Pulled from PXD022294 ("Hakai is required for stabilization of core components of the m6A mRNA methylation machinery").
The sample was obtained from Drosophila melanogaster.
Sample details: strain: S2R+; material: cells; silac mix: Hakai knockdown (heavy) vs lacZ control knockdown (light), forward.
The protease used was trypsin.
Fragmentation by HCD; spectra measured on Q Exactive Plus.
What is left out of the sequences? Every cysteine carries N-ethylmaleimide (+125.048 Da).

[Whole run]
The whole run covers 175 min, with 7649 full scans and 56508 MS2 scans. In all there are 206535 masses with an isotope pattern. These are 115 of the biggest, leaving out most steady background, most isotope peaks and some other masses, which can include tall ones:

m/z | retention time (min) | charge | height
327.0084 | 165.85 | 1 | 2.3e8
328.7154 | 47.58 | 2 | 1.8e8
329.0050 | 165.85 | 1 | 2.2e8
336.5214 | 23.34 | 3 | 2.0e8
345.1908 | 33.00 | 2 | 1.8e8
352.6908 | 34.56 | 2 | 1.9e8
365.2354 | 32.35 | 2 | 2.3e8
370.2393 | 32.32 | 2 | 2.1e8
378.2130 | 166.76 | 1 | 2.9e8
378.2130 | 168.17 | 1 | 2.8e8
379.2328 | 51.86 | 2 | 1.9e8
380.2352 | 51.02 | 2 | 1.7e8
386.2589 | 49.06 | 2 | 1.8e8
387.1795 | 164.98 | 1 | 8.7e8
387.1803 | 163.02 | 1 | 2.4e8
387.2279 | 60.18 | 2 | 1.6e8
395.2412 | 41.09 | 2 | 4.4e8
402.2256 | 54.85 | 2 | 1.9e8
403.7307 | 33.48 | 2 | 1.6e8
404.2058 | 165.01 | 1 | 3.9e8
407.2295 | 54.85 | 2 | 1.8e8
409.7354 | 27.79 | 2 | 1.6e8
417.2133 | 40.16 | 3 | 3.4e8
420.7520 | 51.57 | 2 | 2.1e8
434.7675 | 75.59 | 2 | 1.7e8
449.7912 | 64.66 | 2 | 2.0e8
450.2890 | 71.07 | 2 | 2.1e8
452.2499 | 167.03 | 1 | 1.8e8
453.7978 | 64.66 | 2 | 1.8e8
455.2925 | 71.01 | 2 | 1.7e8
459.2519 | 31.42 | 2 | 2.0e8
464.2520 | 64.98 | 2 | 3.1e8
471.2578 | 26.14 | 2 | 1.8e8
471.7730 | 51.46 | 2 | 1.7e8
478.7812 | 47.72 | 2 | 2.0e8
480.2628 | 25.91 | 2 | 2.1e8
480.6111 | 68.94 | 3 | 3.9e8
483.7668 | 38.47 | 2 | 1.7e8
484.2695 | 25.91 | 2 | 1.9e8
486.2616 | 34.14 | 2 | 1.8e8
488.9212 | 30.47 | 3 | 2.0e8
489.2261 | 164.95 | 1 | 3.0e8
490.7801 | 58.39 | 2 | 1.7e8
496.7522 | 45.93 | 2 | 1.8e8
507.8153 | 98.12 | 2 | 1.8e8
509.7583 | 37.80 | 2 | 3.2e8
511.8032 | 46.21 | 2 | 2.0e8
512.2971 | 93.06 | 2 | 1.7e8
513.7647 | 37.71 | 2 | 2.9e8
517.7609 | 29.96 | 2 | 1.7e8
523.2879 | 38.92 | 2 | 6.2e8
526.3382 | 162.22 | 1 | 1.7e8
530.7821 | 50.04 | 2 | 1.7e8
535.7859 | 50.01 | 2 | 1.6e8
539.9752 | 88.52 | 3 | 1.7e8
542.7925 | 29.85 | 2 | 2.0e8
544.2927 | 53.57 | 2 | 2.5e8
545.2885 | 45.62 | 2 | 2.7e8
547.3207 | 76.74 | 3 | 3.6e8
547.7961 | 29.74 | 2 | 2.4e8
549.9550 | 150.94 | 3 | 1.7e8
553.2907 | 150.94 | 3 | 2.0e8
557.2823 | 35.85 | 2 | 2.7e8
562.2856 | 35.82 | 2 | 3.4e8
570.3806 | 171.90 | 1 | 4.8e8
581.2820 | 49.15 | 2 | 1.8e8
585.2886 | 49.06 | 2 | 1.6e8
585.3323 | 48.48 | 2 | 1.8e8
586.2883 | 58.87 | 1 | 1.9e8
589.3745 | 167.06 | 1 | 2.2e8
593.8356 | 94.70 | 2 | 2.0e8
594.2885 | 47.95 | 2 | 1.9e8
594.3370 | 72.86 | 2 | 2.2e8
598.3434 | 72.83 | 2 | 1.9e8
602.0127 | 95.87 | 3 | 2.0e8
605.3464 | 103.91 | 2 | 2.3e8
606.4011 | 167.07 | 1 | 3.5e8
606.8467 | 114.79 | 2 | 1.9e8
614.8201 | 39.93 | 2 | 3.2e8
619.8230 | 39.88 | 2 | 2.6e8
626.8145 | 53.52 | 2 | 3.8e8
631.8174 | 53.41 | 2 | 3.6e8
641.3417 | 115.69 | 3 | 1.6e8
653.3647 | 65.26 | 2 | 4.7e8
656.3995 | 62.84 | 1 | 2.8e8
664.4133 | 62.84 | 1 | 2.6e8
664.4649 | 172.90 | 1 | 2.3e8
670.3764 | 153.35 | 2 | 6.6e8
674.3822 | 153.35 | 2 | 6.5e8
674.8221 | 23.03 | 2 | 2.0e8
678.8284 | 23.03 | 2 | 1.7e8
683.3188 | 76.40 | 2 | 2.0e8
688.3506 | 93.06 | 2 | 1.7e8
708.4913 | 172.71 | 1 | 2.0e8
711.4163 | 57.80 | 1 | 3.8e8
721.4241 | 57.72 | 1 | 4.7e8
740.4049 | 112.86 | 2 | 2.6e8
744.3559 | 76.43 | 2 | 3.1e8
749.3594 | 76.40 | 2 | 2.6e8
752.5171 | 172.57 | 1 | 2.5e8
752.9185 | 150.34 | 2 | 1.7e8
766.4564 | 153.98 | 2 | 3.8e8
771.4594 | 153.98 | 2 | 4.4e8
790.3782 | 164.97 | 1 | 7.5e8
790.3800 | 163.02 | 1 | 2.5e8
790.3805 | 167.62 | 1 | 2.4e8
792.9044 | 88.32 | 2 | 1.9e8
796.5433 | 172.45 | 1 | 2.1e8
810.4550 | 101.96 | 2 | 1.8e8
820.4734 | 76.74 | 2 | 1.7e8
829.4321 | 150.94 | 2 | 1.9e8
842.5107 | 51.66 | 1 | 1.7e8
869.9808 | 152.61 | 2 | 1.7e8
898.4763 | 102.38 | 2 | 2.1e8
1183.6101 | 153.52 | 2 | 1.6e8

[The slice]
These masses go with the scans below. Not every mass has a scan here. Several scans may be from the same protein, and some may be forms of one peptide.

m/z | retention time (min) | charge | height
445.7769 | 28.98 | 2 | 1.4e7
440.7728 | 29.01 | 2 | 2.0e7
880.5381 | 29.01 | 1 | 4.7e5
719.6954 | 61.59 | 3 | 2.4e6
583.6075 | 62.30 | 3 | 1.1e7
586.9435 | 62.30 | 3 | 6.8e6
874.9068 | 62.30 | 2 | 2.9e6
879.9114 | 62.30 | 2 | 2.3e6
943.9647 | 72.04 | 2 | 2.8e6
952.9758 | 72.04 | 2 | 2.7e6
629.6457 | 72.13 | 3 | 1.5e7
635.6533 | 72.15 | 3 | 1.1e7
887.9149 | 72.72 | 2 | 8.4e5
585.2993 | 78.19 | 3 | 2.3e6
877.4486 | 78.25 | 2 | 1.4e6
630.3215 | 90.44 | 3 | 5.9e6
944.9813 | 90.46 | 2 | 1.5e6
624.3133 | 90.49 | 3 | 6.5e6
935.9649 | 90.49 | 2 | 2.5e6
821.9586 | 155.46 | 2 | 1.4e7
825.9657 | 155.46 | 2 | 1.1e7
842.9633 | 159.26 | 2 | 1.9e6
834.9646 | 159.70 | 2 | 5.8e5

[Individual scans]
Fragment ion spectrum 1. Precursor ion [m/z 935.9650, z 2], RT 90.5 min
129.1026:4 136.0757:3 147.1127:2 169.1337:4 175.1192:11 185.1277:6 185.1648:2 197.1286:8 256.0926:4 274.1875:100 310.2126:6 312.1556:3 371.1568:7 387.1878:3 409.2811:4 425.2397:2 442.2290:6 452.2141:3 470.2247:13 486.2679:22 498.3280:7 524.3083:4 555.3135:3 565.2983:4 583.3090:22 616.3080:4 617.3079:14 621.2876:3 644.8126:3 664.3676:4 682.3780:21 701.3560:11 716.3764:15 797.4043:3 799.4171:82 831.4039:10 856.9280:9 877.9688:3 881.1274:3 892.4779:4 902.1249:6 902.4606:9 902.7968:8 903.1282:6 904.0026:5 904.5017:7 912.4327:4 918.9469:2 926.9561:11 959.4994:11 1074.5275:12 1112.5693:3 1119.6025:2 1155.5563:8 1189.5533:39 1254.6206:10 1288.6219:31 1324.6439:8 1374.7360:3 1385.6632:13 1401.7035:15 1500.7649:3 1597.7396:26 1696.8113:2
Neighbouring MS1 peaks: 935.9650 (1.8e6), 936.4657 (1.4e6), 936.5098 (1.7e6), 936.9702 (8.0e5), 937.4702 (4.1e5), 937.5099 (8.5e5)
Best candidate: GTDPVLVDDKDVMPDVR
Confidence in the match: firm
Ions assigned: 274.1875 is y2, 799.4171 is y14++, 1189.5533 is y10, 1288.6219 is y11, 1597.7396 is b15, 486.2679 is y4, 583.3090 is b6, 682.3780 is b7, 1401.7035 is y12, 716.3764 is y6, 617.3079 is y5, 1385.6632 is b13, 470.2247 is b5, 1074.5275 is y9, 959.4994 is y8, 701.3560 is y12++, 175.1192 is y1, 926.9561 is p-H2O++, 831.4039 is y7, 1254.6206 is b12, 856.9280 is y15++, 197.1286 is int PV, 1155.5563 is b11, 371.1568 is b4, 310.2126 is int PVL, 442.2290 is a5, 565.2983 is b6-H2O, 169.1337 is int PV-CO, 664.3676 is b7-H2O, 409.2811 is int PVLV, 912.4327 is b9, 256.0926 is b3-H2O, 524.3083 is int PVLVD, 797.4043 is b8, 555.3135 is a6, 312.1556 is int DPV, 1500.7649 is y13, 644.8126 is y11++, 452.2141 is b5-H2O, 1696.8113 is b16, 425.2397 is int DPVL

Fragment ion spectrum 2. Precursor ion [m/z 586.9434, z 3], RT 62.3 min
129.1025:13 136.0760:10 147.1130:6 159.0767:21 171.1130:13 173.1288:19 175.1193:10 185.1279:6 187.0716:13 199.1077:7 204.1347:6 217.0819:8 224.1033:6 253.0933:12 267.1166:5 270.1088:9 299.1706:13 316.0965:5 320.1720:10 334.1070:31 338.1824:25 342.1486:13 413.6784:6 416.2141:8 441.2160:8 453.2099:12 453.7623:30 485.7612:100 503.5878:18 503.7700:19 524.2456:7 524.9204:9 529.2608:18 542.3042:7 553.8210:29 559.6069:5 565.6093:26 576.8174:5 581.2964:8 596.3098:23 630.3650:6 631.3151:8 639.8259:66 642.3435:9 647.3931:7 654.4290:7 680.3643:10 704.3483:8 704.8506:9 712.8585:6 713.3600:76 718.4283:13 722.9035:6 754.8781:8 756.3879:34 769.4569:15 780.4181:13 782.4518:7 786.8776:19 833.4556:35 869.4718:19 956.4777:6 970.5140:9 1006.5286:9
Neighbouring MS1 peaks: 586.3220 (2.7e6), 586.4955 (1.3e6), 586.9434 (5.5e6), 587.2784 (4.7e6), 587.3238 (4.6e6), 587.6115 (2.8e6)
Best candidate: DAM(+15.99)FSGQHINITENR(+10.01)
Confidence in the match: firm
Ions assigned: 713.3600 is y12++, 639.8259 is y11++, 756.3879 is y6, 334.1070 is b3, 565.6093 is p-CH4SO+++, 596.3098 is y10++, 159.0767 is a2, 786.8776 is y13++, 869.4718 is y7, 503.7700 is y8++, 529.2608 is y4, 187.0716 is b2, 299.1706 is y2, 270.1088 is b3-CH4SO, 1006.5286 is y8, 642.3435 is y5, 704.8506 is y12-NH3++, 524.9204 is y13+++, 754.8781 is y13-CH4SO++, 704.3483 is y12-H2O++, 631.3151 is y11-NH3++, 185.1279 is y1, 316.0965 is b3-H2O

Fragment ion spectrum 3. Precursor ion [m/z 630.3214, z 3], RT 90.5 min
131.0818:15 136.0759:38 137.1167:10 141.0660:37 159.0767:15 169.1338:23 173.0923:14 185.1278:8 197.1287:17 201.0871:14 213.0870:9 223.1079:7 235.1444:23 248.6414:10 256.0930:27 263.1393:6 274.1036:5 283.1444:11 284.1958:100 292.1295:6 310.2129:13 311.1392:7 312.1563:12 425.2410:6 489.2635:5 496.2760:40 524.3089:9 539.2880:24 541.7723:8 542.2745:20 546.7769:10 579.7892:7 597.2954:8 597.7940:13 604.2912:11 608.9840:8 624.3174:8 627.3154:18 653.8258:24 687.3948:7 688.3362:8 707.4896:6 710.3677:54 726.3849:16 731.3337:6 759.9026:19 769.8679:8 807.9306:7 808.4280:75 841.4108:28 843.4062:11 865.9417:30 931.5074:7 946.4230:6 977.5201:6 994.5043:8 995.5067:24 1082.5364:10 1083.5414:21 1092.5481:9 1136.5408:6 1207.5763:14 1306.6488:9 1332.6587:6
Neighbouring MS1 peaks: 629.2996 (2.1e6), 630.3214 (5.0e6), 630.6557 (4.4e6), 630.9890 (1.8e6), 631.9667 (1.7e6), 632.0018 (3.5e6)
Against scan 1, this peptide measures about 18.03 Da heavier. Moved by the same mass, divided by the ion's charge: that scan's y8 to 977.5201, y9 to 1092.5481, y10 to 1207.5763, y11 to 1306.6488, y11++ to 653.8258.
Best candidate: GTDPVLVDDK(+8.01)DVMPDVR(+10.01)
Confidence in the match: firm
Ions assigned: 284.1958 is y2, 808.4280 is y14++, 710.3677 is y12++, 496.2760 is y4, 141.0660 is b2-H2O, 865.9417 is y15++, 841.4108 is y7, 256.0930 is b3-H2O, 653.8258 is y11++, 539.2880 is y14+++, 169.1338 is int PV-CO, 759.9026 is y13++, 627.3154 is y5, 197.1287 is int PV, 726.3849 is y6, 159.0767 is b2, 131.0818 is a2, 1207.5763 is y10, 310.2129 is int PVL, 312.1563 is int DPV, 604.2912 is y10++, 546.7769 is y9++, 248.6414 is y4++, 524.3089 is int PVLVD, 213.0870 is int DP, 1306.6488 is y11, 1092.5481 is y9, 688.3362 is b13-H2O++, 185.1278 is y1, 624.3174 is p-H2O+++, 425.2410 is int DPVL, 977.5201 is y8, 489.2635 is y8++, 274.1036 is b3

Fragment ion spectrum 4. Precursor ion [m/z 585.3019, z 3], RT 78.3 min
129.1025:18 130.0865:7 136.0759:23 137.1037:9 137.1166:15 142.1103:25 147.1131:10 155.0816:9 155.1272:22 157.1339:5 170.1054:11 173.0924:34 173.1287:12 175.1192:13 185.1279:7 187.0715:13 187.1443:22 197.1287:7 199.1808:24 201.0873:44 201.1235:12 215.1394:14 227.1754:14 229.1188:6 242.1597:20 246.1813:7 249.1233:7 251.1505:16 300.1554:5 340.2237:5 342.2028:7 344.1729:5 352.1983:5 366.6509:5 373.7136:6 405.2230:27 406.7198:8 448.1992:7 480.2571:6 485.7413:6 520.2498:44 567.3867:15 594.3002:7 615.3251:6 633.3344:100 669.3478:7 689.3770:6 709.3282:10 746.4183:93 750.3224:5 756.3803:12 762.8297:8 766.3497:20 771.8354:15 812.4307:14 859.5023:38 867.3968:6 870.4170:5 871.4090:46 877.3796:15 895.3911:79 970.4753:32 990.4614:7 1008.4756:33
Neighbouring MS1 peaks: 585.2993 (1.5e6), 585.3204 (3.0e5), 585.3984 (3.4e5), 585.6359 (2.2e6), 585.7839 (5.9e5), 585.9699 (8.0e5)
Best candidate: LHTQNDGEILLDYSK(+8.01)
Confidence in the match: firm
Ions assigned: 633.3344 is y5, 746.4183 is y6, 895.3911 is b8, 520.2498 is y4, 859.5023 is y7, 1008.4756 is b9, 405.2230 is y3, 199.1808 is int IL-CO, 136.0759 is immonium Y, 155.1272 is y1, 242.1597 is y2, 766.3497 is b7, 251.1505 is b2, 137.1166 is y1-H2O, 877.3796 is b8-H2O, 227.1754 is int IL, 187.0715 is int GE, 201.1235 is int LD-CO, 709.3282 is b6, 448.1992 is b8++, 342.2028 is int LLD, 594.3002 is b5, 990.4614 is b9-H2O, 867.3968 is a8, 480.2571 is b4, 229.1188 is int LD, 615.3251 is y5-H2O, 373.7136 is y6++, 300.1554 is int GEI, 352.1983 is b3

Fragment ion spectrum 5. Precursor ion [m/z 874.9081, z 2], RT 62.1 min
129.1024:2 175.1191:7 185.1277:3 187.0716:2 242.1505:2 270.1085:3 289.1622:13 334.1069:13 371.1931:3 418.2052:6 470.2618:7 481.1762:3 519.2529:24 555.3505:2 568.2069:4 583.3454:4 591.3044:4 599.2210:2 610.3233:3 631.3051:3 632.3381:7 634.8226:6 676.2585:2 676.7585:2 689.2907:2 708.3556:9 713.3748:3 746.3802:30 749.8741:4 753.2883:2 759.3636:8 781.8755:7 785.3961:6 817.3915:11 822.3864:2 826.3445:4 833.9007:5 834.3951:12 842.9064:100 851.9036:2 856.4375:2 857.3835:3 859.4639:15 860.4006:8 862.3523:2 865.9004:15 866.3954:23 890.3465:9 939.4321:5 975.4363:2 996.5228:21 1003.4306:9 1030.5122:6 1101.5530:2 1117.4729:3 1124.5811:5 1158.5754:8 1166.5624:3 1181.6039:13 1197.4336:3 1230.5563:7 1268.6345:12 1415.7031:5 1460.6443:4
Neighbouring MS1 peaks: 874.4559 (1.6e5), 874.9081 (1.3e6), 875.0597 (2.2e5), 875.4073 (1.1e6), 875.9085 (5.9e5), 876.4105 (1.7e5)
Relative to scan 2, the neutral mass is about 10.01 Da lighter. Recurring here: scan 2's b2 and b3. Shifted by that mass: that scan's y1 to 175.1191, y2 to 289.1622, y4 to 519.2529, y5 to 632.3381, y6 to 746.3802.
Best candidate: DAM(+15.99)FSGQHINITENR
Confidence in the match: firm
Ions assigned: 842.9064 is p-CH4SO++, 746.3802 is y6, 519.2529 is y4, 866.3954 is p-NH3++, 996.5228 is y8, 859.4639 is y7, 865.9004 is p-H2O++, 1181.6039 is y10, 334.1069 is b3, 289.1622 is y2, 1268.6345 is y11, 817.3915 is y14++, 890.3465 is b8, 708.3556 is y12++, 1003.4306 is b9, 1230.5563 is b11, 175.1191 is y1, 632.3381 is y5, 781.8755 is y13++, 785.3961 is y14-CH4SO++, 634.8226 is y11++, 418.2052 is y3, 1415.7031 is y12, 939.4321 is b9-CH4SO, 1124.5811 is y9, 568.2069 is b5, 1460.6443 is b13, 749.8741 is y13-CH4SO++, 826.3445 is b8-CH4SO, 591.3044 is y10++, 1117.4729 is b10, 481.1762 is b4, 1166.5624 is b11-CH4SO, 270.1085 is b3-CH4SO, 753.2883 is b7, 689.2907 is b7-CH4SO, 187.0716 is b2, 862.3523 is a8, 975.4363 is a9

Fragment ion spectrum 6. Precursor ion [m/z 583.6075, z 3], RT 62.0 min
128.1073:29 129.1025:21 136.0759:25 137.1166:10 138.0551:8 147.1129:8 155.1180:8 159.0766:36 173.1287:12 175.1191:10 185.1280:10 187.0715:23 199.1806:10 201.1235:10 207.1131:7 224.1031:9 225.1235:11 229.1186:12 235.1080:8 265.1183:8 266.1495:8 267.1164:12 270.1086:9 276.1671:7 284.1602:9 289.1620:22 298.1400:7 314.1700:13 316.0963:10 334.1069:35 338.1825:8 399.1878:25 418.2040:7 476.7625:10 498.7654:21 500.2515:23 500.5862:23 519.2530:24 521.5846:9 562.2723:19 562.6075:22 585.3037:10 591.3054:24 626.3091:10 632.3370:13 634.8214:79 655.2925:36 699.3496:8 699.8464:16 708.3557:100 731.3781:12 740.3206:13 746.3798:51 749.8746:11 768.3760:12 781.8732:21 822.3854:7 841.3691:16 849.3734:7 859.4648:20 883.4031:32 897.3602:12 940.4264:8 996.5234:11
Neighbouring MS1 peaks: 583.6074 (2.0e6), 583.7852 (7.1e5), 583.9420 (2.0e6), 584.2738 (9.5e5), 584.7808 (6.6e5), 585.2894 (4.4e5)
Same neutral mass as scan 5, in a different charge state and at about the same time. Recurring here: scan 5's y5, y6, y7, y8, y10++, y11++, y12++ and y13++.
Best candidate: DAM(+15.99)FSGQHINITENR
Confidence in the match: firm
Ions assigned: 708.3557 is y12++, 634.8214 is y11++, 746.3798 is y6, 159.0766 is a2, 334.1069 is b3, 591.3054 is y10++, 519.2530 is y4, 187.0715 is b2, 289.1620 is y2, 562.6075 is p-CH4SO+++ isotope, 781.8732 is y13++, 498.7654 is y8++, 859.4648 is y7, 562.2723 is p-CH4SO+++, 699.8464 is y12-NH3++, 632.3370 is y5, 749.8746 is y13-CH4SO++, 996.5234 is y8, 175.1191 is y1, 316.0963 is b3-H2O, 626.3091 is y11-NH3++, 270.1086 is b3-CH4SO, 521.5846 is y13+++, 699.3496 is y12-H2O++, 235.1080 is int FS, 418.2040 is y3, 207.1131 is int FS-CO

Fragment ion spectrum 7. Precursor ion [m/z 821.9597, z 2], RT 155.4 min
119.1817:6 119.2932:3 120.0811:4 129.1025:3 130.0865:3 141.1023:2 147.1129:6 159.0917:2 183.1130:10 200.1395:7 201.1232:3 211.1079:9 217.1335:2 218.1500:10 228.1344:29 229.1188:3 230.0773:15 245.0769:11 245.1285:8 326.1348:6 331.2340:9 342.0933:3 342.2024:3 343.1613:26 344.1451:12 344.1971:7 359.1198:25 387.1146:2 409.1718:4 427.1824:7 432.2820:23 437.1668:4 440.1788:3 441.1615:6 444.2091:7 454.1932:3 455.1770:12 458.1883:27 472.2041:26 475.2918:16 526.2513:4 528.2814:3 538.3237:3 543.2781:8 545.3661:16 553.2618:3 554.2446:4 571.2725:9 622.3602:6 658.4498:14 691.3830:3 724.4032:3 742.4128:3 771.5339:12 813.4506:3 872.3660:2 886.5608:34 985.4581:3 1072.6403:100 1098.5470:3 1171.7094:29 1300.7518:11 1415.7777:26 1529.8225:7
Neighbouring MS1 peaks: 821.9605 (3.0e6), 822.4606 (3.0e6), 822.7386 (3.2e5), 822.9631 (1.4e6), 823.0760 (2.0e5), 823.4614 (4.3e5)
Best candidate: INDEVWDLLLTLAK
Confidence in the match: firm
Ions assigned: 1072.6403 is y9, 886.5608 is y8, 228.1344 is b2, 1171.7094 is y10, 458.1883 is int NDEV, 472.2041 is b4, 1415.7777 is y12, 343.1613 is b3, 359.1198 is int NDE, 432.2820 is y4, 545.3661 is y5, 230.0773 is int ND, 658.4498 is y6, 771.5339 is y7, 344.1451 is int DEV, 455.1770 is b4-NH3, 245.0769 is int DE, 1300.7518 is y11, 218.1500 is y2, 211.1079 is b2-NH3, 571.2725 is b5, 331.2340 is y3, 543.2781 is a5, 200.1395 is a2, 444.2091 is a4, 1529.8225 is y13, 147.1129 is y1, 326.1348 is b3-NH3, 554.2446 is b5-NH3, 129.1025 is y1-H2O, 454.1932 is b4-H2O, 229.1188 is int EV, 813.4506 is p-NH3++, 130.0865 is y1-NH3, 528.2814 is int WDLL, 985.4581 is b8, 1098.5470 is b9, 201.1232 is y2-NH3, 553.2618 is b5-H2O, 342.2024 is int DLL, 159.0917 is immonium W

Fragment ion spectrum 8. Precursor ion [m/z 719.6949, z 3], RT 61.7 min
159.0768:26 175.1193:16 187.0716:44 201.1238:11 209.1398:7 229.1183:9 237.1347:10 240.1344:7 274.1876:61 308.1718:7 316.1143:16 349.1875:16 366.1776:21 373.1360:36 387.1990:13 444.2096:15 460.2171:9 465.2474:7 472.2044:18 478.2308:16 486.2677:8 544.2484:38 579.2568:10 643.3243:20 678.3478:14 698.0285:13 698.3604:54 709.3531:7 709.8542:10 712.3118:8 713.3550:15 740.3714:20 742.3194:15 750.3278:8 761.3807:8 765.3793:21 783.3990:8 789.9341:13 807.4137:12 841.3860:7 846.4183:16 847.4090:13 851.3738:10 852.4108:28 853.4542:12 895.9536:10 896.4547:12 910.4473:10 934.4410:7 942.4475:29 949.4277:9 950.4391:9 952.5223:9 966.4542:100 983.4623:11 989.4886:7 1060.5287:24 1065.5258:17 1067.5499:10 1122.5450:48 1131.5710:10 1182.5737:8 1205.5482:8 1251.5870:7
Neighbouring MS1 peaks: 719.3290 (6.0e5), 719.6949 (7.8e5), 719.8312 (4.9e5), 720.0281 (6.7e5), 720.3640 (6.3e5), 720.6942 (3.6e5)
Compared with scan 1, the neutral mass is about 286.15 Da heavier. The peaks in common include scan 1's y1, y2 and y4.
Best candidate: NRGTDPVLVDDKDVM(+15.99)PDVR
Confidence in the match: firm
Ions assigned: 274.1876 is y2, 698.3604 is p-CH4SO+++, 544.2484 is b5, 942.4475 is b17++, 740.3714 is b7, 175.1193 is y1, 713.3550 is b13++, 853.4542 is b8, 807.4137 is y14++, 983.4623 is b18-NH3++, 1067.5499 is b10, 709.8542 is y12++ isotope, 952.5223 is b9, 486.2677 is y4, 1205.5482 is y10, 1182.5737 is b11, 783.3990 is y7-CH4SO, 709.3531 is y12++

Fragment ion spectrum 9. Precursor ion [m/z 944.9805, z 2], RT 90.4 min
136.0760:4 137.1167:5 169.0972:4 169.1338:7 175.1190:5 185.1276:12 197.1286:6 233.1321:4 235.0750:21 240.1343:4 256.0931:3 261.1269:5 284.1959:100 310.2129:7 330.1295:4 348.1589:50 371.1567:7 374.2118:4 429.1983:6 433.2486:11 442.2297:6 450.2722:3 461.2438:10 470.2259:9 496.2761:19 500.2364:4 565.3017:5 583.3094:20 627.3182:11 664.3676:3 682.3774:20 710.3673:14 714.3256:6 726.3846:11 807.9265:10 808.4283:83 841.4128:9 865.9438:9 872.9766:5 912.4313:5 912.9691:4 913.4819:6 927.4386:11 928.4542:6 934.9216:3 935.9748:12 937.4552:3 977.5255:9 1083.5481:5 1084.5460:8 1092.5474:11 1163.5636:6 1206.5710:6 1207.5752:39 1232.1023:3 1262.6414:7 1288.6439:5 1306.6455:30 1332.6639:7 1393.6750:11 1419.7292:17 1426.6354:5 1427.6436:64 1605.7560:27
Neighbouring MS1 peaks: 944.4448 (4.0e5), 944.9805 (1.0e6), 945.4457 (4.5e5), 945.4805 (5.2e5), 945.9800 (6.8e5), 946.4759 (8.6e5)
The same neutral mass as scan 3, in a different charge state and at about the same time. The peaks in common include scan 3's y7, y8, y9, y10, y11, y12++, y14++ and y15++.
Best candidate: GTDPVLVDDK(+8.01)DVMPDVR(+10.01)
Confidence in the match: firm
Ions assigned: 284.1959 is y2, 808.4283 is y14++, 1207.5752 is y10, 1306.6455 is y11, 1605.7560 is b15, 583.3094 is b6, 682.3774 is b7, 496.2761 is y4, 1419.7292 is y12, 710.3673 is y12++, 185.1276 is y1, 935.9748 is p-H2O++, 1393.6750 is b13, 726.3846 is y6, 1092.5474 is y9, 627.3182 is y5, 977.5255 is y8, 470.2259 is b5, 841.4128 is y7, 865.9438 is y15++, 371.1567 is b4, 169.1338 is int PV-CO, 1262.6414 is b12, 310.2129 is int PVL, 1163.5636 is b11, 442.2297 is a5, 197.1286 is int PV, 1288.6439 is y11-H2O, 912.4313 is b9, 565.3017 is b6-H2O, 330.1295 is int VDD, 256.0931 is b3-H2O, 664.3676 is b7-H2O

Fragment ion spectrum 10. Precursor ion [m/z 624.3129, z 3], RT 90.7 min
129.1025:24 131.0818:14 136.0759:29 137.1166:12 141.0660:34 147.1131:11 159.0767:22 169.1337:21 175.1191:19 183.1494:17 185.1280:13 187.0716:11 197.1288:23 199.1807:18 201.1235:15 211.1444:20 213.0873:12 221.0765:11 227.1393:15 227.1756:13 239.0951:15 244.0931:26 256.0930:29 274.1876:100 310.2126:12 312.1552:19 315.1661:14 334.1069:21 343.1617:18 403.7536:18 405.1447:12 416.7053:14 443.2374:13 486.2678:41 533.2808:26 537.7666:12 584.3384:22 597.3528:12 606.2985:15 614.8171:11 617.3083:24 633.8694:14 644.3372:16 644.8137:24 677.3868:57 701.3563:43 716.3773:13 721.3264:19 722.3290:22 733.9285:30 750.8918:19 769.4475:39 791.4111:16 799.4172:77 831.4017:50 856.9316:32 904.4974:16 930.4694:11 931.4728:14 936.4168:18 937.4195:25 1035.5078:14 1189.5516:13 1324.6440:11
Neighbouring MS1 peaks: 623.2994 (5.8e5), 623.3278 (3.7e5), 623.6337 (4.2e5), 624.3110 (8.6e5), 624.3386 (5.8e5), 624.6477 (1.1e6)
The same neutral mass as scan 1, in a different charge state and at about the same time. Recurring here: scan 1's y5, y6, y7, y10, y11++, y12++, y14++ and y15++.
Best candidate: GTDPVLVDDKDVMPDVR
Confidence in the match: firm
Ions assigned: 274.1876 is y2, 799.4172 is y14++, 831.4017 is y7, 701.3563 is y12++, 486.2678 is y4, 141.0660 is b2-H2O, 856.9316 is y15++, 256.0930 is b3-H2O, 533.2808 is y14+++, 617.3083 is y5, 644.8137 is y11++, 159.0767 is b2, 312.1552 is int DPV, 750.8918 is y13++, 175.1191 is y1, 131.0818 is a2, 716.3773 is y6, 1189.5516 is y10, 537.7666 is y9++, 310.2126 is int PVL

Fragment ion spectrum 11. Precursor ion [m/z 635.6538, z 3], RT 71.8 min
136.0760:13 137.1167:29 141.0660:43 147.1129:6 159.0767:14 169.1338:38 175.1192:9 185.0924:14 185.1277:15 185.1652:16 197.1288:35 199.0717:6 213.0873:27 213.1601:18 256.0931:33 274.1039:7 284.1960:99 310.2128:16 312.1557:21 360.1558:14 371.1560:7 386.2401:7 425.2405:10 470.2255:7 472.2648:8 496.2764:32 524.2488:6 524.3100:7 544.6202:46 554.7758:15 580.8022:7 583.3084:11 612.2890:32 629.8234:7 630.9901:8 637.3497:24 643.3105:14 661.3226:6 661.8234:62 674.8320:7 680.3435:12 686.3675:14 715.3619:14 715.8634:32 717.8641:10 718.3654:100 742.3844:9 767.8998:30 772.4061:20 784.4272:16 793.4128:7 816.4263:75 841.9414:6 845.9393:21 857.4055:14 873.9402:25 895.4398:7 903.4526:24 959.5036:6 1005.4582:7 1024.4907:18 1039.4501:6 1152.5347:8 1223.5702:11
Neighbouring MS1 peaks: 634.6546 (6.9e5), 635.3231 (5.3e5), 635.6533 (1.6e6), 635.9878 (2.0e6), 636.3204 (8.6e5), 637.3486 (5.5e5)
Against scan 9, this peptide measures about 15.99 Da heavier. The peaks in common include that scan's b4, b5, b6, y1, y2 and y4. Shifted by that mass, divided by the ion's charge: that scan's y5 to 643.3105, y6 to 742.3844, y7 to 857.4055, y10 to 1223.5702, y12++ to 718.3654.
Best candidate: GTDPVLVDDK(+8.01)DVM(+15.99)PDVR(+10.01)
Confidence in the match: firm
Ions assigned: 718.3654 is y12++, 284.1960 is y2, 816.4263 is y14++, 661.8234 is y11++, 544.6202 is y14+++, 141.0660 is b2-H2O, 169.1338 is int PV-CO, 197.1288 is int PV, 256.0931 is b3-H2O, 612.2890 is y10++, 496.2764 is y4, 767.8998 is y13++, 213.0873 is int DP, 873.9402 is y15++, 312.1557 is int DPV, 213.1601 is int VL, 310.2128 is int PVL, 185.1652 is int VL-CO, 784.4272 is y14-CH4SO++, 554.7758 is y9++, 185.1277 is y1, 857.4055 is y7, 159.0767 is b2, 643.3105 is y5, 185.0924 is int DP-CO, 686.3675 is y12-CH4SO++, 583.3084 is b6, 1223.5702 is y10, 425.2405 is int DPVL, 742.3844 is y6, 524.3100 is int PVLVD, 629.8234 is y11-CH4SO++, 470.2255 is b5, 793.4128 is y7-CH4SO, 371.1560 is b4, 274.1039 is b3, 841.9414 is y15-CH4SO++

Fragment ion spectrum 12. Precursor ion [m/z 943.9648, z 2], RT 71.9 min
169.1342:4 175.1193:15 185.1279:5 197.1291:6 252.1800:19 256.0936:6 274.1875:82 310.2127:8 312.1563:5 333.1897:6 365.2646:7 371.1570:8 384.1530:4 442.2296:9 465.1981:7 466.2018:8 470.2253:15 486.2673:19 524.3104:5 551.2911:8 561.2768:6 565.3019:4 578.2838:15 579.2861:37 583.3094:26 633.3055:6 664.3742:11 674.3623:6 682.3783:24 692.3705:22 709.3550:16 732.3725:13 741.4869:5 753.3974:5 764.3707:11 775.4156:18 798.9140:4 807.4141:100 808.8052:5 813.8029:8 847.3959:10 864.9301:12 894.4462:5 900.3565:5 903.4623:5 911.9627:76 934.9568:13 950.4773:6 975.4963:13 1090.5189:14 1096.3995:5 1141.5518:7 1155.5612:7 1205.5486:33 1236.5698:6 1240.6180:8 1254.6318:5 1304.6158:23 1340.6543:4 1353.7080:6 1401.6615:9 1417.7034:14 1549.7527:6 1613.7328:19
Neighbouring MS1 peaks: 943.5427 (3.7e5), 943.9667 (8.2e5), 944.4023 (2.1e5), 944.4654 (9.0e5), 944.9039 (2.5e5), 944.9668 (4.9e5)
Compared with scan 10, the neutral mass is about 16.00 Da heavier. Recurring here: that scan's y1, y2 and y4. Moved by the same mass, divided by the ion's charge: that scan's y5 to 633.3055, y6 to 732.3725, y7 to 847.3959, y10 to 1205.5486, y12++ to 709.3550.
Best candidate: GTDPVLVDDKDVM(+15.99)PDVR
Confidence in the match: firm
Ions assigned: 807.4141 is y14++, 274.1875 is y2, 911.9627 is p-CH4SO++, 1205.5486 is y10, 583.3094 is b6, 682.3783 is b7, 1304.6158 is y11, 486.2673 is y4, 1613.7328 is b15, 775.4156 is y14-CH4SO++, 709.3550 is y12++, 470.2253 is b5, 578.2838 is b11++, 175.1193 is y1, 1417.7034 is y12, 1090.5189 is y9, 975.4963 is y8, 934.9568 is p-H2O++, 732.3725 is y6, 864.9301 is y15++, 664.3742 is b7-H2O, 847.3959 is y7, 442.2296 is a5, 1401.6615 is b13, 310.2127 is int PVL, 1240.6180 is y11-CH4SO, 371.1570 is b4, 1141.5518 is y10-CH4SO, 1155.5612 is b11, 633.3055 is y5, 256.0936 is b3-H2O, 1353.7080 is y12-CH4SO, 197.1291 is int PV, 524.3104 is int PVLVD, 1254.6318 is b12, 312.1563 is int DPV, 169.1342 is int PV-CO, 565.3019 is b6-H2O

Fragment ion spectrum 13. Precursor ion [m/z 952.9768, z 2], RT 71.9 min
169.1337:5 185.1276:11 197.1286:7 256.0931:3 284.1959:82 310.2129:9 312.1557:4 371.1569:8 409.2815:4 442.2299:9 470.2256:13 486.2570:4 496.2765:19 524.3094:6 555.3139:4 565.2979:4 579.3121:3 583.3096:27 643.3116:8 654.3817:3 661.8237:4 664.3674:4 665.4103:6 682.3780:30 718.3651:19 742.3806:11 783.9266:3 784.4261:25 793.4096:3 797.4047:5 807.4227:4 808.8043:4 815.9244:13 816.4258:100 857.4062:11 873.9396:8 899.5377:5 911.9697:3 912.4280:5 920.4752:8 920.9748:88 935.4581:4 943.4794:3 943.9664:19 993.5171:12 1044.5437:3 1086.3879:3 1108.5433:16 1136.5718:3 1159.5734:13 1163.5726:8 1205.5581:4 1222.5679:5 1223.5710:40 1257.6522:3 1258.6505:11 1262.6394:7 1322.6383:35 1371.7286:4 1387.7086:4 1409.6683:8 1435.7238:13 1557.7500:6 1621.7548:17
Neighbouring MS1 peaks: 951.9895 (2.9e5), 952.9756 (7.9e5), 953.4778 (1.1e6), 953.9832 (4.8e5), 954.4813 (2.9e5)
The same neutral mass as scan 11, at another charge and at about the same time. The peaks in common include that scan's y5, y6, y7, y10, y11++, y12++, y14++ and y15++.
Best candidate: GTDPVLVDDK(+8.01)DVM(+15.99)PDVR(+10.01)
Confidence in the match: firm
Ions assigned: 816.4258 is y14++, 920.9748 is p-CH4SO++, 284.1959 is y2, 1223.5710 is y10, 1322.6383 is y11, 682.3780 is b7, 583.3096 is b6, 784.4261 is y14-CH4SO++, 943.9664 is p-H2O++, 718.3651 is y12++, 496.2765 is y4, 1621.7548 is b15, 1108.5433 is y9, 1435.7238 is y12, 1159.5734 is y10-CH4SO, 470.2256 is b5, 993.5171 is y8, 742.3806 is y6, 185.1276 is y1, 857.4062 is y7, 310.2129 is int PVL, 442.2299 is a5, 643.3116 is y5, 873.9396 is y15++, 1409.6683 is b13, 371.1569 is b4, 1163.5726 is b11, 1262.6394 is b12, 197.1286 is int PV, 1557.7500 is b15-CH4SO, 524.3094 is int PVLVD, 797.4047 is b8, 169.1337 is int PV-CO, 912.4280 is b9, 807.4227 is y14-H2O++, 565.2979 is b6-H2O, 409.2815 is int PVLV, 312.1557 is int DPV, 664.3674 is b7-H2O, 1205.5581 is y10-H2O, 1371.7286 is y12-CH4SO, 555.3139 is a6, 661.8237 is y11++, 1044.5437 is y9-CH4SO, 256.0931 is b3-H2O, 793.4096 is y7-CH4SO, 654.3817 is a7, 579.3121 is y5-CH4SO

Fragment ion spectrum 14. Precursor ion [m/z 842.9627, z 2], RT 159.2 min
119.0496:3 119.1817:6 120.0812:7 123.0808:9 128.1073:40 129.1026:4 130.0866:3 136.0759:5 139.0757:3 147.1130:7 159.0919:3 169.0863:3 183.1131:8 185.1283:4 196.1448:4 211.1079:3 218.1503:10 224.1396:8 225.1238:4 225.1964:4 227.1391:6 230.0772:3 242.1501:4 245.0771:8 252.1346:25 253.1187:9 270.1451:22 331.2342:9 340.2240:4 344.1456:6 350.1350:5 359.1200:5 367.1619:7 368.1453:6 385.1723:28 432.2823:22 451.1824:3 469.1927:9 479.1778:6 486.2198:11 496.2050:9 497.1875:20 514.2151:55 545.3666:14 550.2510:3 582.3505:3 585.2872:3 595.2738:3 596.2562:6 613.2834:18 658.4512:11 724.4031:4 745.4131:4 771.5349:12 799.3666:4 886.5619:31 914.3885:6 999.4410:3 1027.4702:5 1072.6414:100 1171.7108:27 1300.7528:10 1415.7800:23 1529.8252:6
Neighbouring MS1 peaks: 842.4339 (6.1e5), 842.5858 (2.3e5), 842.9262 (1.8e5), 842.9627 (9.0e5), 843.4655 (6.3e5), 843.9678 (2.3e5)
Best candidate: none found

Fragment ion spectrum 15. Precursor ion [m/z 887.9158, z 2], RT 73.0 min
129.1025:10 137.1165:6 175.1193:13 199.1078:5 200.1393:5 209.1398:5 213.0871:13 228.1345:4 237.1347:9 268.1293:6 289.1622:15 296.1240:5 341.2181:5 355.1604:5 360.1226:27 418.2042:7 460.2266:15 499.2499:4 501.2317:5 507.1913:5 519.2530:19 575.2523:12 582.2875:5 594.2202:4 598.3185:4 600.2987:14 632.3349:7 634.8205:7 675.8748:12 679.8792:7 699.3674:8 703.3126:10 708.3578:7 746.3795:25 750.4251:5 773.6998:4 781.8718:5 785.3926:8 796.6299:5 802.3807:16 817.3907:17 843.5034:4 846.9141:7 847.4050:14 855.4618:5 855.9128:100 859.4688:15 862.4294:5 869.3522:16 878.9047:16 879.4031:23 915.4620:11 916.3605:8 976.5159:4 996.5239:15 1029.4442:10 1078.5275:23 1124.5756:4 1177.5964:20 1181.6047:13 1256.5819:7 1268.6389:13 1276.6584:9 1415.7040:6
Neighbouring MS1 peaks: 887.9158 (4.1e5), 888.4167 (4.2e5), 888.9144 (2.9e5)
Compared with scan 5, this peptide measures about 26.02 Da heavier. Recurring here: scan 5's y9, y10, y11, y11++, y12, y12++, y13++ and y14++. Moved by the same mass: that scan's b2 to 213.0871, b3 to 360.1226, b4 to 507.1913, b5 to 594.2202, b8 to 916.3605.
Best candidate: (+26.02)-DAM(+15.99)FSGQHINITENR
Confidence in the match: good
Ions assigned: 855.9128 is p-CH4SO++, 360.1226 is b3, 746.3795 is y6, 879.4031 is p-NH3++, 519.2530 is y4, 817.3907 is y14++, 878.9047 is p-H2O++, 859.4688 is y7, 289.1622 is y2, 996.5239 is y8, 213.0871 is b2, 175.1193 is y1, 1181.6047 is y10, 1268.6389 is y11, 1029.4442 is b9, 916.3605 is b8, 785.3926 is y14-CH4SO++, 1256.5819 is b11, 708.3578 is y12++, 632.3349 is y5, 418.2042 is y3, 634.8205 is y11++, 1415.7040 is y12, 781.8718 is y13++, 200.1393 is int IN-CO, 341.2181 is int INI, 296.1240 is b3-CH4SO, 507.1913 is b4, 1124.5756 is y9, 228.1345 is int IN, 594.2202 is b5

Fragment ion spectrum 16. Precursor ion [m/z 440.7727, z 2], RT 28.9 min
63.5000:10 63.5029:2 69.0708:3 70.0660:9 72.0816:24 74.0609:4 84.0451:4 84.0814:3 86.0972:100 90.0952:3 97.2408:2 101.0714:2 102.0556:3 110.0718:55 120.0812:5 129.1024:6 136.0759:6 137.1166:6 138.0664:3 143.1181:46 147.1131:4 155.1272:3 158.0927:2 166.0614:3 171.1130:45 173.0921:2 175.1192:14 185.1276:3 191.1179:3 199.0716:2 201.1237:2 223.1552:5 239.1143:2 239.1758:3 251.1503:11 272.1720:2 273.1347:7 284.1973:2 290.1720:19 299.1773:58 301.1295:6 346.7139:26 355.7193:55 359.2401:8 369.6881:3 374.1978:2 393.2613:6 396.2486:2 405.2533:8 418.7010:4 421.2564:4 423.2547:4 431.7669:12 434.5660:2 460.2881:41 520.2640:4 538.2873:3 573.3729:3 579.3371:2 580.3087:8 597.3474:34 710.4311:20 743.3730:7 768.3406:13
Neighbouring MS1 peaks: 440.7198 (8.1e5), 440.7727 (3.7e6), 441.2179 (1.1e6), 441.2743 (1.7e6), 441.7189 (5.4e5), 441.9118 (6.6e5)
Best candidate: AVLHTALR
Confidence in the match: firm
Ions assigned: 86.0972 is immonium L/I, 299.1773 is y5++, 355.7193 is y6++, 110.0718 is immonium H, 143.1181 is a2, 171.1130 is b2, 460.2881 is y4, 597.3474 is y5, 346.7139 is y6-H2O++, 72.0816 is immonium V, 710.4311 is y6, 290.1720 is y5-H2O++, 175.1192 is y1, 431.7669 is p-H2O++, 251.1503 is int LH, 405.2533 is y7++, 359.2401 is y3, 393.2613 is a4, 223.1552 is int LH-CO, 421.2564 is b4, 74.0609 is immonium T, 185.1276 is int AL, 239.1143 is int HT, 579.3371 is y5-H2O, 396.2486 is y7-H2O++, 284.1973 is b3, 158.0927 is y1-NH3, 173.0921 is int TA

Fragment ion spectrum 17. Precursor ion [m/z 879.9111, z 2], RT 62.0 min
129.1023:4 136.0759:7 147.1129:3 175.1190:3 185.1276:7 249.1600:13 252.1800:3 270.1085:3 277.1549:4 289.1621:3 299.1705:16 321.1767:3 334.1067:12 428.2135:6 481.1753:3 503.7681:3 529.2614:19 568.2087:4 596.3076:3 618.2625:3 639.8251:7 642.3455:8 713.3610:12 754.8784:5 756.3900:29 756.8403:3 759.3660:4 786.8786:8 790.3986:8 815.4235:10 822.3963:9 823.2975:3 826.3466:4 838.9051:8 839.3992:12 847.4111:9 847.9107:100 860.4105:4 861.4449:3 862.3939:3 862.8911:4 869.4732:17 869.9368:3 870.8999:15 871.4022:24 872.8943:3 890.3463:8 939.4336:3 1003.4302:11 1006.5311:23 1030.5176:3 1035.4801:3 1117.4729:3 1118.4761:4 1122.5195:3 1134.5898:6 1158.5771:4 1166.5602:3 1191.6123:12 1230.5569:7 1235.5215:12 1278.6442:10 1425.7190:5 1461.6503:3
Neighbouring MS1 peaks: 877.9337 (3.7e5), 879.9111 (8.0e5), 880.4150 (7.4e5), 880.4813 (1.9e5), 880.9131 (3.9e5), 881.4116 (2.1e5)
Same neutral mass as scan 2, in a different charge state and at about the same time. Recurring here: scan 2's y6, y7, y8, y8++, y10++, y11++, y12++ and y13++.
Best candidate: DAM(+15.99)FSGQHINITENR(+10.01)
Confidence in the match: firm
Ions assigned: 847.9107 is p-CH4SO++, 756.3900 is y6, 871.4022 is p-NH3++, 1006.5311 is y8, 529.2614 is y4, 869.4732 is y7, 299.1705 is y2, 870.8999 is p-H2O++, 1191.6123 is y10, 713.3610 is y12++, 334.1067 is b3, 1003.4302 is b9, 1278.6442 is y11, 822.3963 is y14++, 786.8786 is y13++, 642.3455 is y5, 890.3463 is b8, 790.3986 is y14-CH4SO++, 185.1276 is y1, 639.8251 is y11++, 1230.5569 is b11, 1134.5898 is y9, 428.2135 is y3, 1425.7190 is y12, 754.8784 is y13-CH4SO++, 568.2087 is b5, 826.3466 is b8-CH4SO, 1118.4761 is b10 isotope, 1117.4729 is b10, 939.4336 is b9-CH4SO, 270.1085 is b3-CH4SO, 596.3076 is y10++, 1166.5602 is b11-CH4SO, 503.7681 is y8++, 481.1753 is b4

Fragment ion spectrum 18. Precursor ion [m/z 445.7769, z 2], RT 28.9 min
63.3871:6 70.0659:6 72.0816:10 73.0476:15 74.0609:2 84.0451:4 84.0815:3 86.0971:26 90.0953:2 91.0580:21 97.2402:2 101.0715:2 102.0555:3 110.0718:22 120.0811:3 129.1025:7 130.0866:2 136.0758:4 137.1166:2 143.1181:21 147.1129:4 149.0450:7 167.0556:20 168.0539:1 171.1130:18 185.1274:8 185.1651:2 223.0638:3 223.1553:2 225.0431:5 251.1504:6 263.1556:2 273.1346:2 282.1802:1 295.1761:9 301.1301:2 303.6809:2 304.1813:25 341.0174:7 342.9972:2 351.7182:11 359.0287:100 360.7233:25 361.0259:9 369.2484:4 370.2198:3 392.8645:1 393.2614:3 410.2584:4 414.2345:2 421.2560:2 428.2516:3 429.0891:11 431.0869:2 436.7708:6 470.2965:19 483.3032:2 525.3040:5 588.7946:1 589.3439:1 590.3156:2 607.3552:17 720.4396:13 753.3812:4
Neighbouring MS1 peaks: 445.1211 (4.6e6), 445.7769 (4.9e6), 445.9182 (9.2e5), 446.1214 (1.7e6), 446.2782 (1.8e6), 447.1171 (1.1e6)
Against scan 16, this peptide measures about 10.01 Da heavier. The peaks in common include scan 16's b2 and b4. Shifted by that mass, divided by the ion's charge: that scan's y1 to 185.1274, y3 to 369.2484, y4 to 470.2965, y5 to 607.3552, y5++ to 304.1813.
Best candidate: AVLHTALR(+10.01)
Confidence in the match: firm
Ions assigned: 86.0971 is immonium L/I, 304.1813 is y5++, 360.7233 is y6++, 110.0718 is immonium H, 143.1181 is a2, 470.2965 is y4, 171.1130 is b2, 607.3552 is y5, 720.4396 is y6, 351.7182 is y6-H2O++, 72.0816 is immonium V, 295.1761 is y5-H2O++, 185.1274 is y1, 251.1504 is int LH, 436.7708 is p-H2O++, 410.2584 is y7++, 369.2484 is y3, 393.2614 is a4, 421.2560 is b4, 74.0609 is immonium T, 223.1553 is int LH-CO, 589.3439 is y5-H2O

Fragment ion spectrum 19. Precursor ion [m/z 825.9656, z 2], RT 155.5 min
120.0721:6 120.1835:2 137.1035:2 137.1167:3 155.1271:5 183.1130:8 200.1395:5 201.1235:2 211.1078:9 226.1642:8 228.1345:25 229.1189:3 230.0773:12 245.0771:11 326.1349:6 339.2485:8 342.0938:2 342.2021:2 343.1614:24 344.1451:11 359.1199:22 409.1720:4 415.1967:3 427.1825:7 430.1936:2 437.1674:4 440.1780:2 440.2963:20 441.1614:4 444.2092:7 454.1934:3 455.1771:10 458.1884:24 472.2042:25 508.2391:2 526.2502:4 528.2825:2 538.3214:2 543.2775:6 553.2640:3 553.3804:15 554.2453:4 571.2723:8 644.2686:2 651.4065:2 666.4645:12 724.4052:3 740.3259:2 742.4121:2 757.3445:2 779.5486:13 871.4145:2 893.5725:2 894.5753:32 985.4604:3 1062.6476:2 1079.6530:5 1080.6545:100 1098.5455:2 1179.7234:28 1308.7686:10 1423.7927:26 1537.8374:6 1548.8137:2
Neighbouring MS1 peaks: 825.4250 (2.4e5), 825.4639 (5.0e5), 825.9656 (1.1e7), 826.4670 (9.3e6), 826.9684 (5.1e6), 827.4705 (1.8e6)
Compared with scan 7, this peptide measures about 8.01 Da heavier. Recurring here: that scan's b2, b3, b4, b5, b8 and b9. Moved by the same mass: scan 7's y1 to 155.1271, y2 to 226.1642, y3 to 339.2485, y4 to 440.2963, y5 to 553.3804.
Best candidate: INDEVWDLLLTLAK(+8.01)
Confidence in the match: firm
Ions assigned: 1080.6545 is y9, 894.5753 is y8, 1179.7234 is y10, 1423.7927 is y12, 472.2042 is b4, 228.1345 is b2, 458.1884 is int NDEV, 343.1614 is b3, 359.1199 is int NDE, 440.2963 is y4, 553.3804 is y5, 779.5486 is y7, 666.4645 is y6, 230.0773 is int ND, 245.0771 is int DE, 344.1451 is int DEV, 1308.7686 is y11, 455.1771 is b4-NH3, 211.1078 is b2-NH3, 226.1642 is y2, 571.2723 is b5, 339.2485 is y3, 444.2092 is a4, 1537.8374 is y13, 326.1349 is b3-NH3, 543.2775 is a5, 155.1271 is y1, 200.1395 is a2, 554.2453 is b5-NH3, 454.1934 is b4-H2O, 985.4604 is b8, 415.1967 is int EVW, 229.1189 is int EV, 137.1167 is y1-H2O, 553.2640 is b5-H2O, 1098.5455 is b9, 528.2825 is int WDLL, 1062.6476 is y9-H2O, 201.1235 is int EV-CO, 757.3445 is b6, 342.2021 is int DLL, 740.3259 is b6-NH3

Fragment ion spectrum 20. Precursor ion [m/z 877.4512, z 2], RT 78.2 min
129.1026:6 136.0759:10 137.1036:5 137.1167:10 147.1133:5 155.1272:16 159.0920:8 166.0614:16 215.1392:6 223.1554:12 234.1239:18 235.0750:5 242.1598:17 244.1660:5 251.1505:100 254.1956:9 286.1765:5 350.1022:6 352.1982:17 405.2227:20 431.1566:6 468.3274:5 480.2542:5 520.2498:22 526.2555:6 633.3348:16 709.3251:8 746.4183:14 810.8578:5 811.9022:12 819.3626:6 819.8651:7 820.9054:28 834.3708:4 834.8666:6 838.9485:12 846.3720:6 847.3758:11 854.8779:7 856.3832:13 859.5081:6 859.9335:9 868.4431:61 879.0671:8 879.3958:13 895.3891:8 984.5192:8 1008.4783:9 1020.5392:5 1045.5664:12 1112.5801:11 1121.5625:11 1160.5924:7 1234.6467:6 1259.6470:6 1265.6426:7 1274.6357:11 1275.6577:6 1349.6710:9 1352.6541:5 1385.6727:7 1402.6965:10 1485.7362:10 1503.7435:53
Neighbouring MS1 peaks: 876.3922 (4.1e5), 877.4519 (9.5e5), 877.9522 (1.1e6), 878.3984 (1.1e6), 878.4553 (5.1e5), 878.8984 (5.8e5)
Same neutral mass as scan 4, in a different charge state and at about the same time. Shared peaks include scan 4's b9, y1, y2, y3, y4, y5, y6 and y7.
Best candidate: LHTQNDGEILLDYSK(+8.01)
Confidence in the match: firm
Ions assigned: 251.1505 is b2, 868.4431 is p-H2O++, 1503.7435 is y13, 820.9054 is y14++, 520.2498 is y4, 405.2227 is y3, 352.1982 is b3, 242.1598 is y2, 155.1272 is y1, 633.3348 is y5, 746.4183 is y6, 1045.5664 is y9, 223.1554 is a2, 811.9022 is y14-H2O++, 1274.6357 is y11, 1121.5625 is b10, 137.1167 is y1-H2O, 1485.7362 is y13-H2O, 136.0759 is immonium Y, 1402.6965 is y12, 1008.4783 is b9, 1349.6710 is b12, 709.3251 is b6, 895.3891 is b8, 1160.5924 is y10, 1385.6727 is y12-NH3, 1234.6467 is b11, 859.5081 is y7, 480.2542 is b4

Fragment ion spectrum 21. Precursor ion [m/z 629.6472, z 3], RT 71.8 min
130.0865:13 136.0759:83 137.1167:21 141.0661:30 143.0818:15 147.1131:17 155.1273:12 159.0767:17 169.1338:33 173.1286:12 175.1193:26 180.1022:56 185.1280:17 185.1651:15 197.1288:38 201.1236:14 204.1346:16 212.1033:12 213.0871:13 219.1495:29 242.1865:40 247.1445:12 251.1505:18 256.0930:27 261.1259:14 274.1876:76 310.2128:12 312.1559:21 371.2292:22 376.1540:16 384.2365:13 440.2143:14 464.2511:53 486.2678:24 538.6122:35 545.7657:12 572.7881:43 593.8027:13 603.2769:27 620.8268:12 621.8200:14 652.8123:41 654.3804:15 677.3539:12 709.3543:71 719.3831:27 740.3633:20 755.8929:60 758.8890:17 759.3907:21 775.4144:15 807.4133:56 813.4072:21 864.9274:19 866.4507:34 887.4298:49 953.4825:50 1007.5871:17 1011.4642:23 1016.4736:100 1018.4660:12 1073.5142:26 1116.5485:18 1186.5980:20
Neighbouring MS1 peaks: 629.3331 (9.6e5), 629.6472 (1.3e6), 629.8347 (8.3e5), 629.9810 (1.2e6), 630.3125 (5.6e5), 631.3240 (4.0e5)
Same neutral mass as scan 12, in a different charge state and at about the same time. Shared peaks include scan 12's y1, y2, y4, y12++, y14++ and y15++.
Best candidate: GTDPVLVDDKDVM(+15.99)PDVR
Confidence in the match: firm
Ions assigned: 274.1876 is y2, 709.3543 is y12++, 807.4133 is y14++, 652.8123 is y11++, 538.6122 is y14+++, 141.0661 is b2-H2O, 603.2769 is y10++, 256.0930 is b3-H2O, 175.1193 is y1, 486.2678 is y4, 759.3907 is y13++ isotope, 312.1559 is int DPV, 864.9274 is y15++, 758.8890 is y13++, 159.0767 is b2, 775.4144 is y14-CH4SO++, 677.3539 is y12-CH4SO++, 545.7657 is y9++, 310.2128 is int PVL

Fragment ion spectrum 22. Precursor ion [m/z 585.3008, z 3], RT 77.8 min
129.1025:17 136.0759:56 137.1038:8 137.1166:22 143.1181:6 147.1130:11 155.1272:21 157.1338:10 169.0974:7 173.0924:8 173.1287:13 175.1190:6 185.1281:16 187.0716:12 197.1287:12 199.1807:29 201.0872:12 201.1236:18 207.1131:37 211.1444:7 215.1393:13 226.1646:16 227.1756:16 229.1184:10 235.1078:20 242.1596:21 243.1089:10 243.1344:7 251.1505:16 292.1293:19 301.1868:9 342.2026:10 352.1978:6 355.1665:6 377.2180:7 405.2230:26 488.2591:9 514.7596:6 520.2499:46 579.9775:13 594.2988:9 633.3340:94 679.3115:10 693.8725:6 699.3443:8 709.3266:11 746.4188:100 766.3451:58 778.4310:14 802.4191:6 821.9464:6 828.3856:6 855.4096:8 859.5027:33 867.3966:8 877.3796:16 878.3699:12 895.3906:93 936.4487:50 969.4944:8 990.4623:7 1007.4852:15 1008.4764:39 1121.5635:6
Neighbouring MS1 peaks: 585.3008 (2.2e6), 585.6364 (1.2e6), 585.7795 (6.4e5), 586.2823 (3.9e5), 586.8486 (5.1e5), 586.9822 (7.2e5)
Same precursor as scan 4. The peaks in common include that scan's b9, y1, y2, y3, y4, y5, y6 and y7.
Best candidate: LHTQNDGEILLDYSK(+8.01)
Confidence in the match: firm
Ions assigned: 746.4188 is y6, 633.3340 is y5, 895.3906 is b8, 766.3451 is b7, 136.0759 is immonium Y, 520.2499 is y4, 1008.4764 is b9, 859.5027 is y7, 199.1807 is int IL-CO, 405.2230 is y3, 137.1166 is y1-H2O, 155.1272 is y1, 242.1596 is y2, 201.1236 is int LD-CO, 877.3796 is b8-H2O, 251.1505 is b2, 227.1756 is int IL, 215.1393 is int EI-CO, 187.0716 is int GE, 878.3699 is b8-NH3, 709.3266 is b6, 342.2026 is int LLD, 229.1184 is int LD, 243.1089 is int QN, 594.2988 is b5, 867.3966 is a8, 243.1344 is int EI, 990.4623 is b9-H2O, 1121.5635 is b10, 352.1978 is b3, 355.1665 is b6++

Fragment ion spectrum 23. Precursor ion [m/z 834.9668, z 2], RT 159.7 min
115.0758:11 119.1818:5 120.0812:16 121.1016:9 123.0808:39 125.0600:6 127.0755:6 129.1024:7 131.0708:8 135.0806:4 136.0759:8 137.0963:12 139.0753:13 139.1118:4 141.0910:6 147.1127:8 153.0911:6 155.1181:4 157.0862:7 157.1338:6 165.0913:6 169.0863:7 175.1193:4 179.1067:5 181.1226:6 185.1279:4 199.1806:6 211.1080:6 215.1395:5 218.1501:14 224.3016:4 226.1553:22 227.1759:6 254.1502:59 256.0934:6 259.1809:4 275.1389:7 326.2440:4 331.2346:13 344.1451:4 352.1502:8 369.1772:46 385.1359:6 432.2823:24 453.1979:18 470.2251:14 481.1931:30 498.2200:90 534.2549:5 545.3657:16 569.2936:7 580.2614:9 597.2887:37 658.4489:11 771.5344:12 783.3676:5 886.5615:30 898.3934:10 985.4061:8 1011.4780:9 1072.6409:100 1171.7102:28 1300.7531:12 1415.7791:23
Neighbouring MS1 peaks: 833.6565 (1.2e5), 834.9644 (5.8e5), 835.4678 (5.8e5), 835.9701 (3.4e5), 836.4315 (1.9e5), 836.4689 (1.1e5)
Relative to scan 7, this peptide measures about 26.01 Da heavier. Shared peaks include that scan's y5, y6, y7, y8, y9, y10, y11 and y12. Shifted by that mass: scan 7's b2 to 254.1502, b3 to 369.1772, b4 to 498.2200, b5 to 597.2887, b8 to 1011.4780.
Best candidate: (+26.02)-INDEVWDLLLTLAK
Confidence in the match: fair
Ions assigned: 1072.6409 is y9, 498.2200 is b4, 254.1502 is b2, 369.1772 is b3, 597.2887 is b5, 481.1931 is b4-NH3, 886.5615 is y8, 1171.7102 is y10, 432.2823 is y4, 1415.7791 is y12, 226.1553 is a2, 545.3657 is y5, 470.2251 is a4, 218.1501 is y2, 331.2346 is y3, 1300.7531 is y11, 771.5344 is y7, 658.4489 is y6, 898.3934 is b7, 580.2614 is b5-NH3, 1011.4780 is b8, 147.1127 is y1, 352.1502 is b3-NH3, 129.1024 is y1-H2O, 569.2936 is a5, 199.1806 is int LL-CO, 157.1338 is int LA-CO, 227.1759 is int LL, 783.3676 is b6, 215.1395 is int LT, 185.1279 is int LA, 344.1451 is int DEV

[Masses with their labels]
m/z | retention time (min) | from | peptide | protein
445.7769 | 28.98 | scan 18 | AVLHTALR(+10.01) | Pgi
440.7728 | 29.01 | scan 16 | AVLHTALR | Pgi
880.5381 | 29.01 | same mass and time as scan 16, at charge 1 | AVLHTALR | Pgi
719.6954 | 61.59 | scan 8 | NRGTDPVLVDDKDVM(+15.99)PDVR | Pgi
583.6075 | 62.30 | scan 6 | DAM(+15.99)FSGQHINITENR | Pgi
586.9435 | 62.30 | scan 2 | DAM(+15.99)FSGQHINITENR(+10.01) | Pgi
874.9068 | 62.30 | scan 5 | DAM(+15.99)FSGQHINITENR | Pgi
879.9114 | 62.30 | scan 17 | DAM(+15.99)FSGQHINITENR(+10.01) | Pgi
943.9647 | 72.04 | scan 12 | GTDPVLVDDKDVM(+15.99)PDVR | Pgi
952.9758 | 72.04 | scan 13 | GTDPVLVDDK(+8.01)DVM(+15.99)PDVR(+10.01) | Pgi
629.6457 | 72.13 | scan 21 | GTDPVLVDDKDVM(+15.99)PDVR | Pgi
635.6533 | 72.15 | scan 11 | GTDPVLVDDK(+8.01)DVM(+15.99)PDVR(+10.01) | Pgi
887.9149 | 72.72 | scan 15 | (+26.02)-DAM(+15.99)FSGQHINITENR | Pgi
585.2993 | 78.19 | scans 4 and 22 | LHTQNDGEILLDYSK(+8.01) | Pgi
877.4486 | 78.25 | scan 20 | LHTQNDGEILLDYSK(+8.01) | Pgi
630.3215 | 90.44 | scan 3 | GTDPVLVDDK(+8.01)DVMPDVR(+10.01) | Pgi
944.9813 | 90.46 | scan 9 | GTDPVLVDDK(+8.01)DVMPDVR(+10.01) | Pgi
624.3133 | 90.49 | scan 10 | GTDPVLVDDKDVMPDVR | Pgi
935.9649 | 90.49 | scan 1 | GTDPVLVDDKDVMPDVR | Pgi
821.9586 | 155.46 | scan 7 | INDEVWDLLLTLAK | Pgi
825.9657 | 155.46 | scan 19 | INDEVWDLLLTLAK(+8.01) | Pgi
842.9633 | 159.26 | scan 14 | not assigned | -
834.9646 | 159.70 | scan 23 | (+26.02)-INDEVWDLLLTLAK (uncertain) | Pgi, if the peptide is right

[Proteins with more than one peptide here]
- Scans 1, 2, 3, 4, 5, 6, 7, 8, 9, 10, 11, 12, 13, 15, 16, 17, 18, 19, 20, 21 and 22: 6 peptides of Glucose-6-phosphate isomerase (Pgi, P52029). These scans cover residues 48-62, 65-78 and 87-128 of its 558 residues. Scan 23 may belong here too.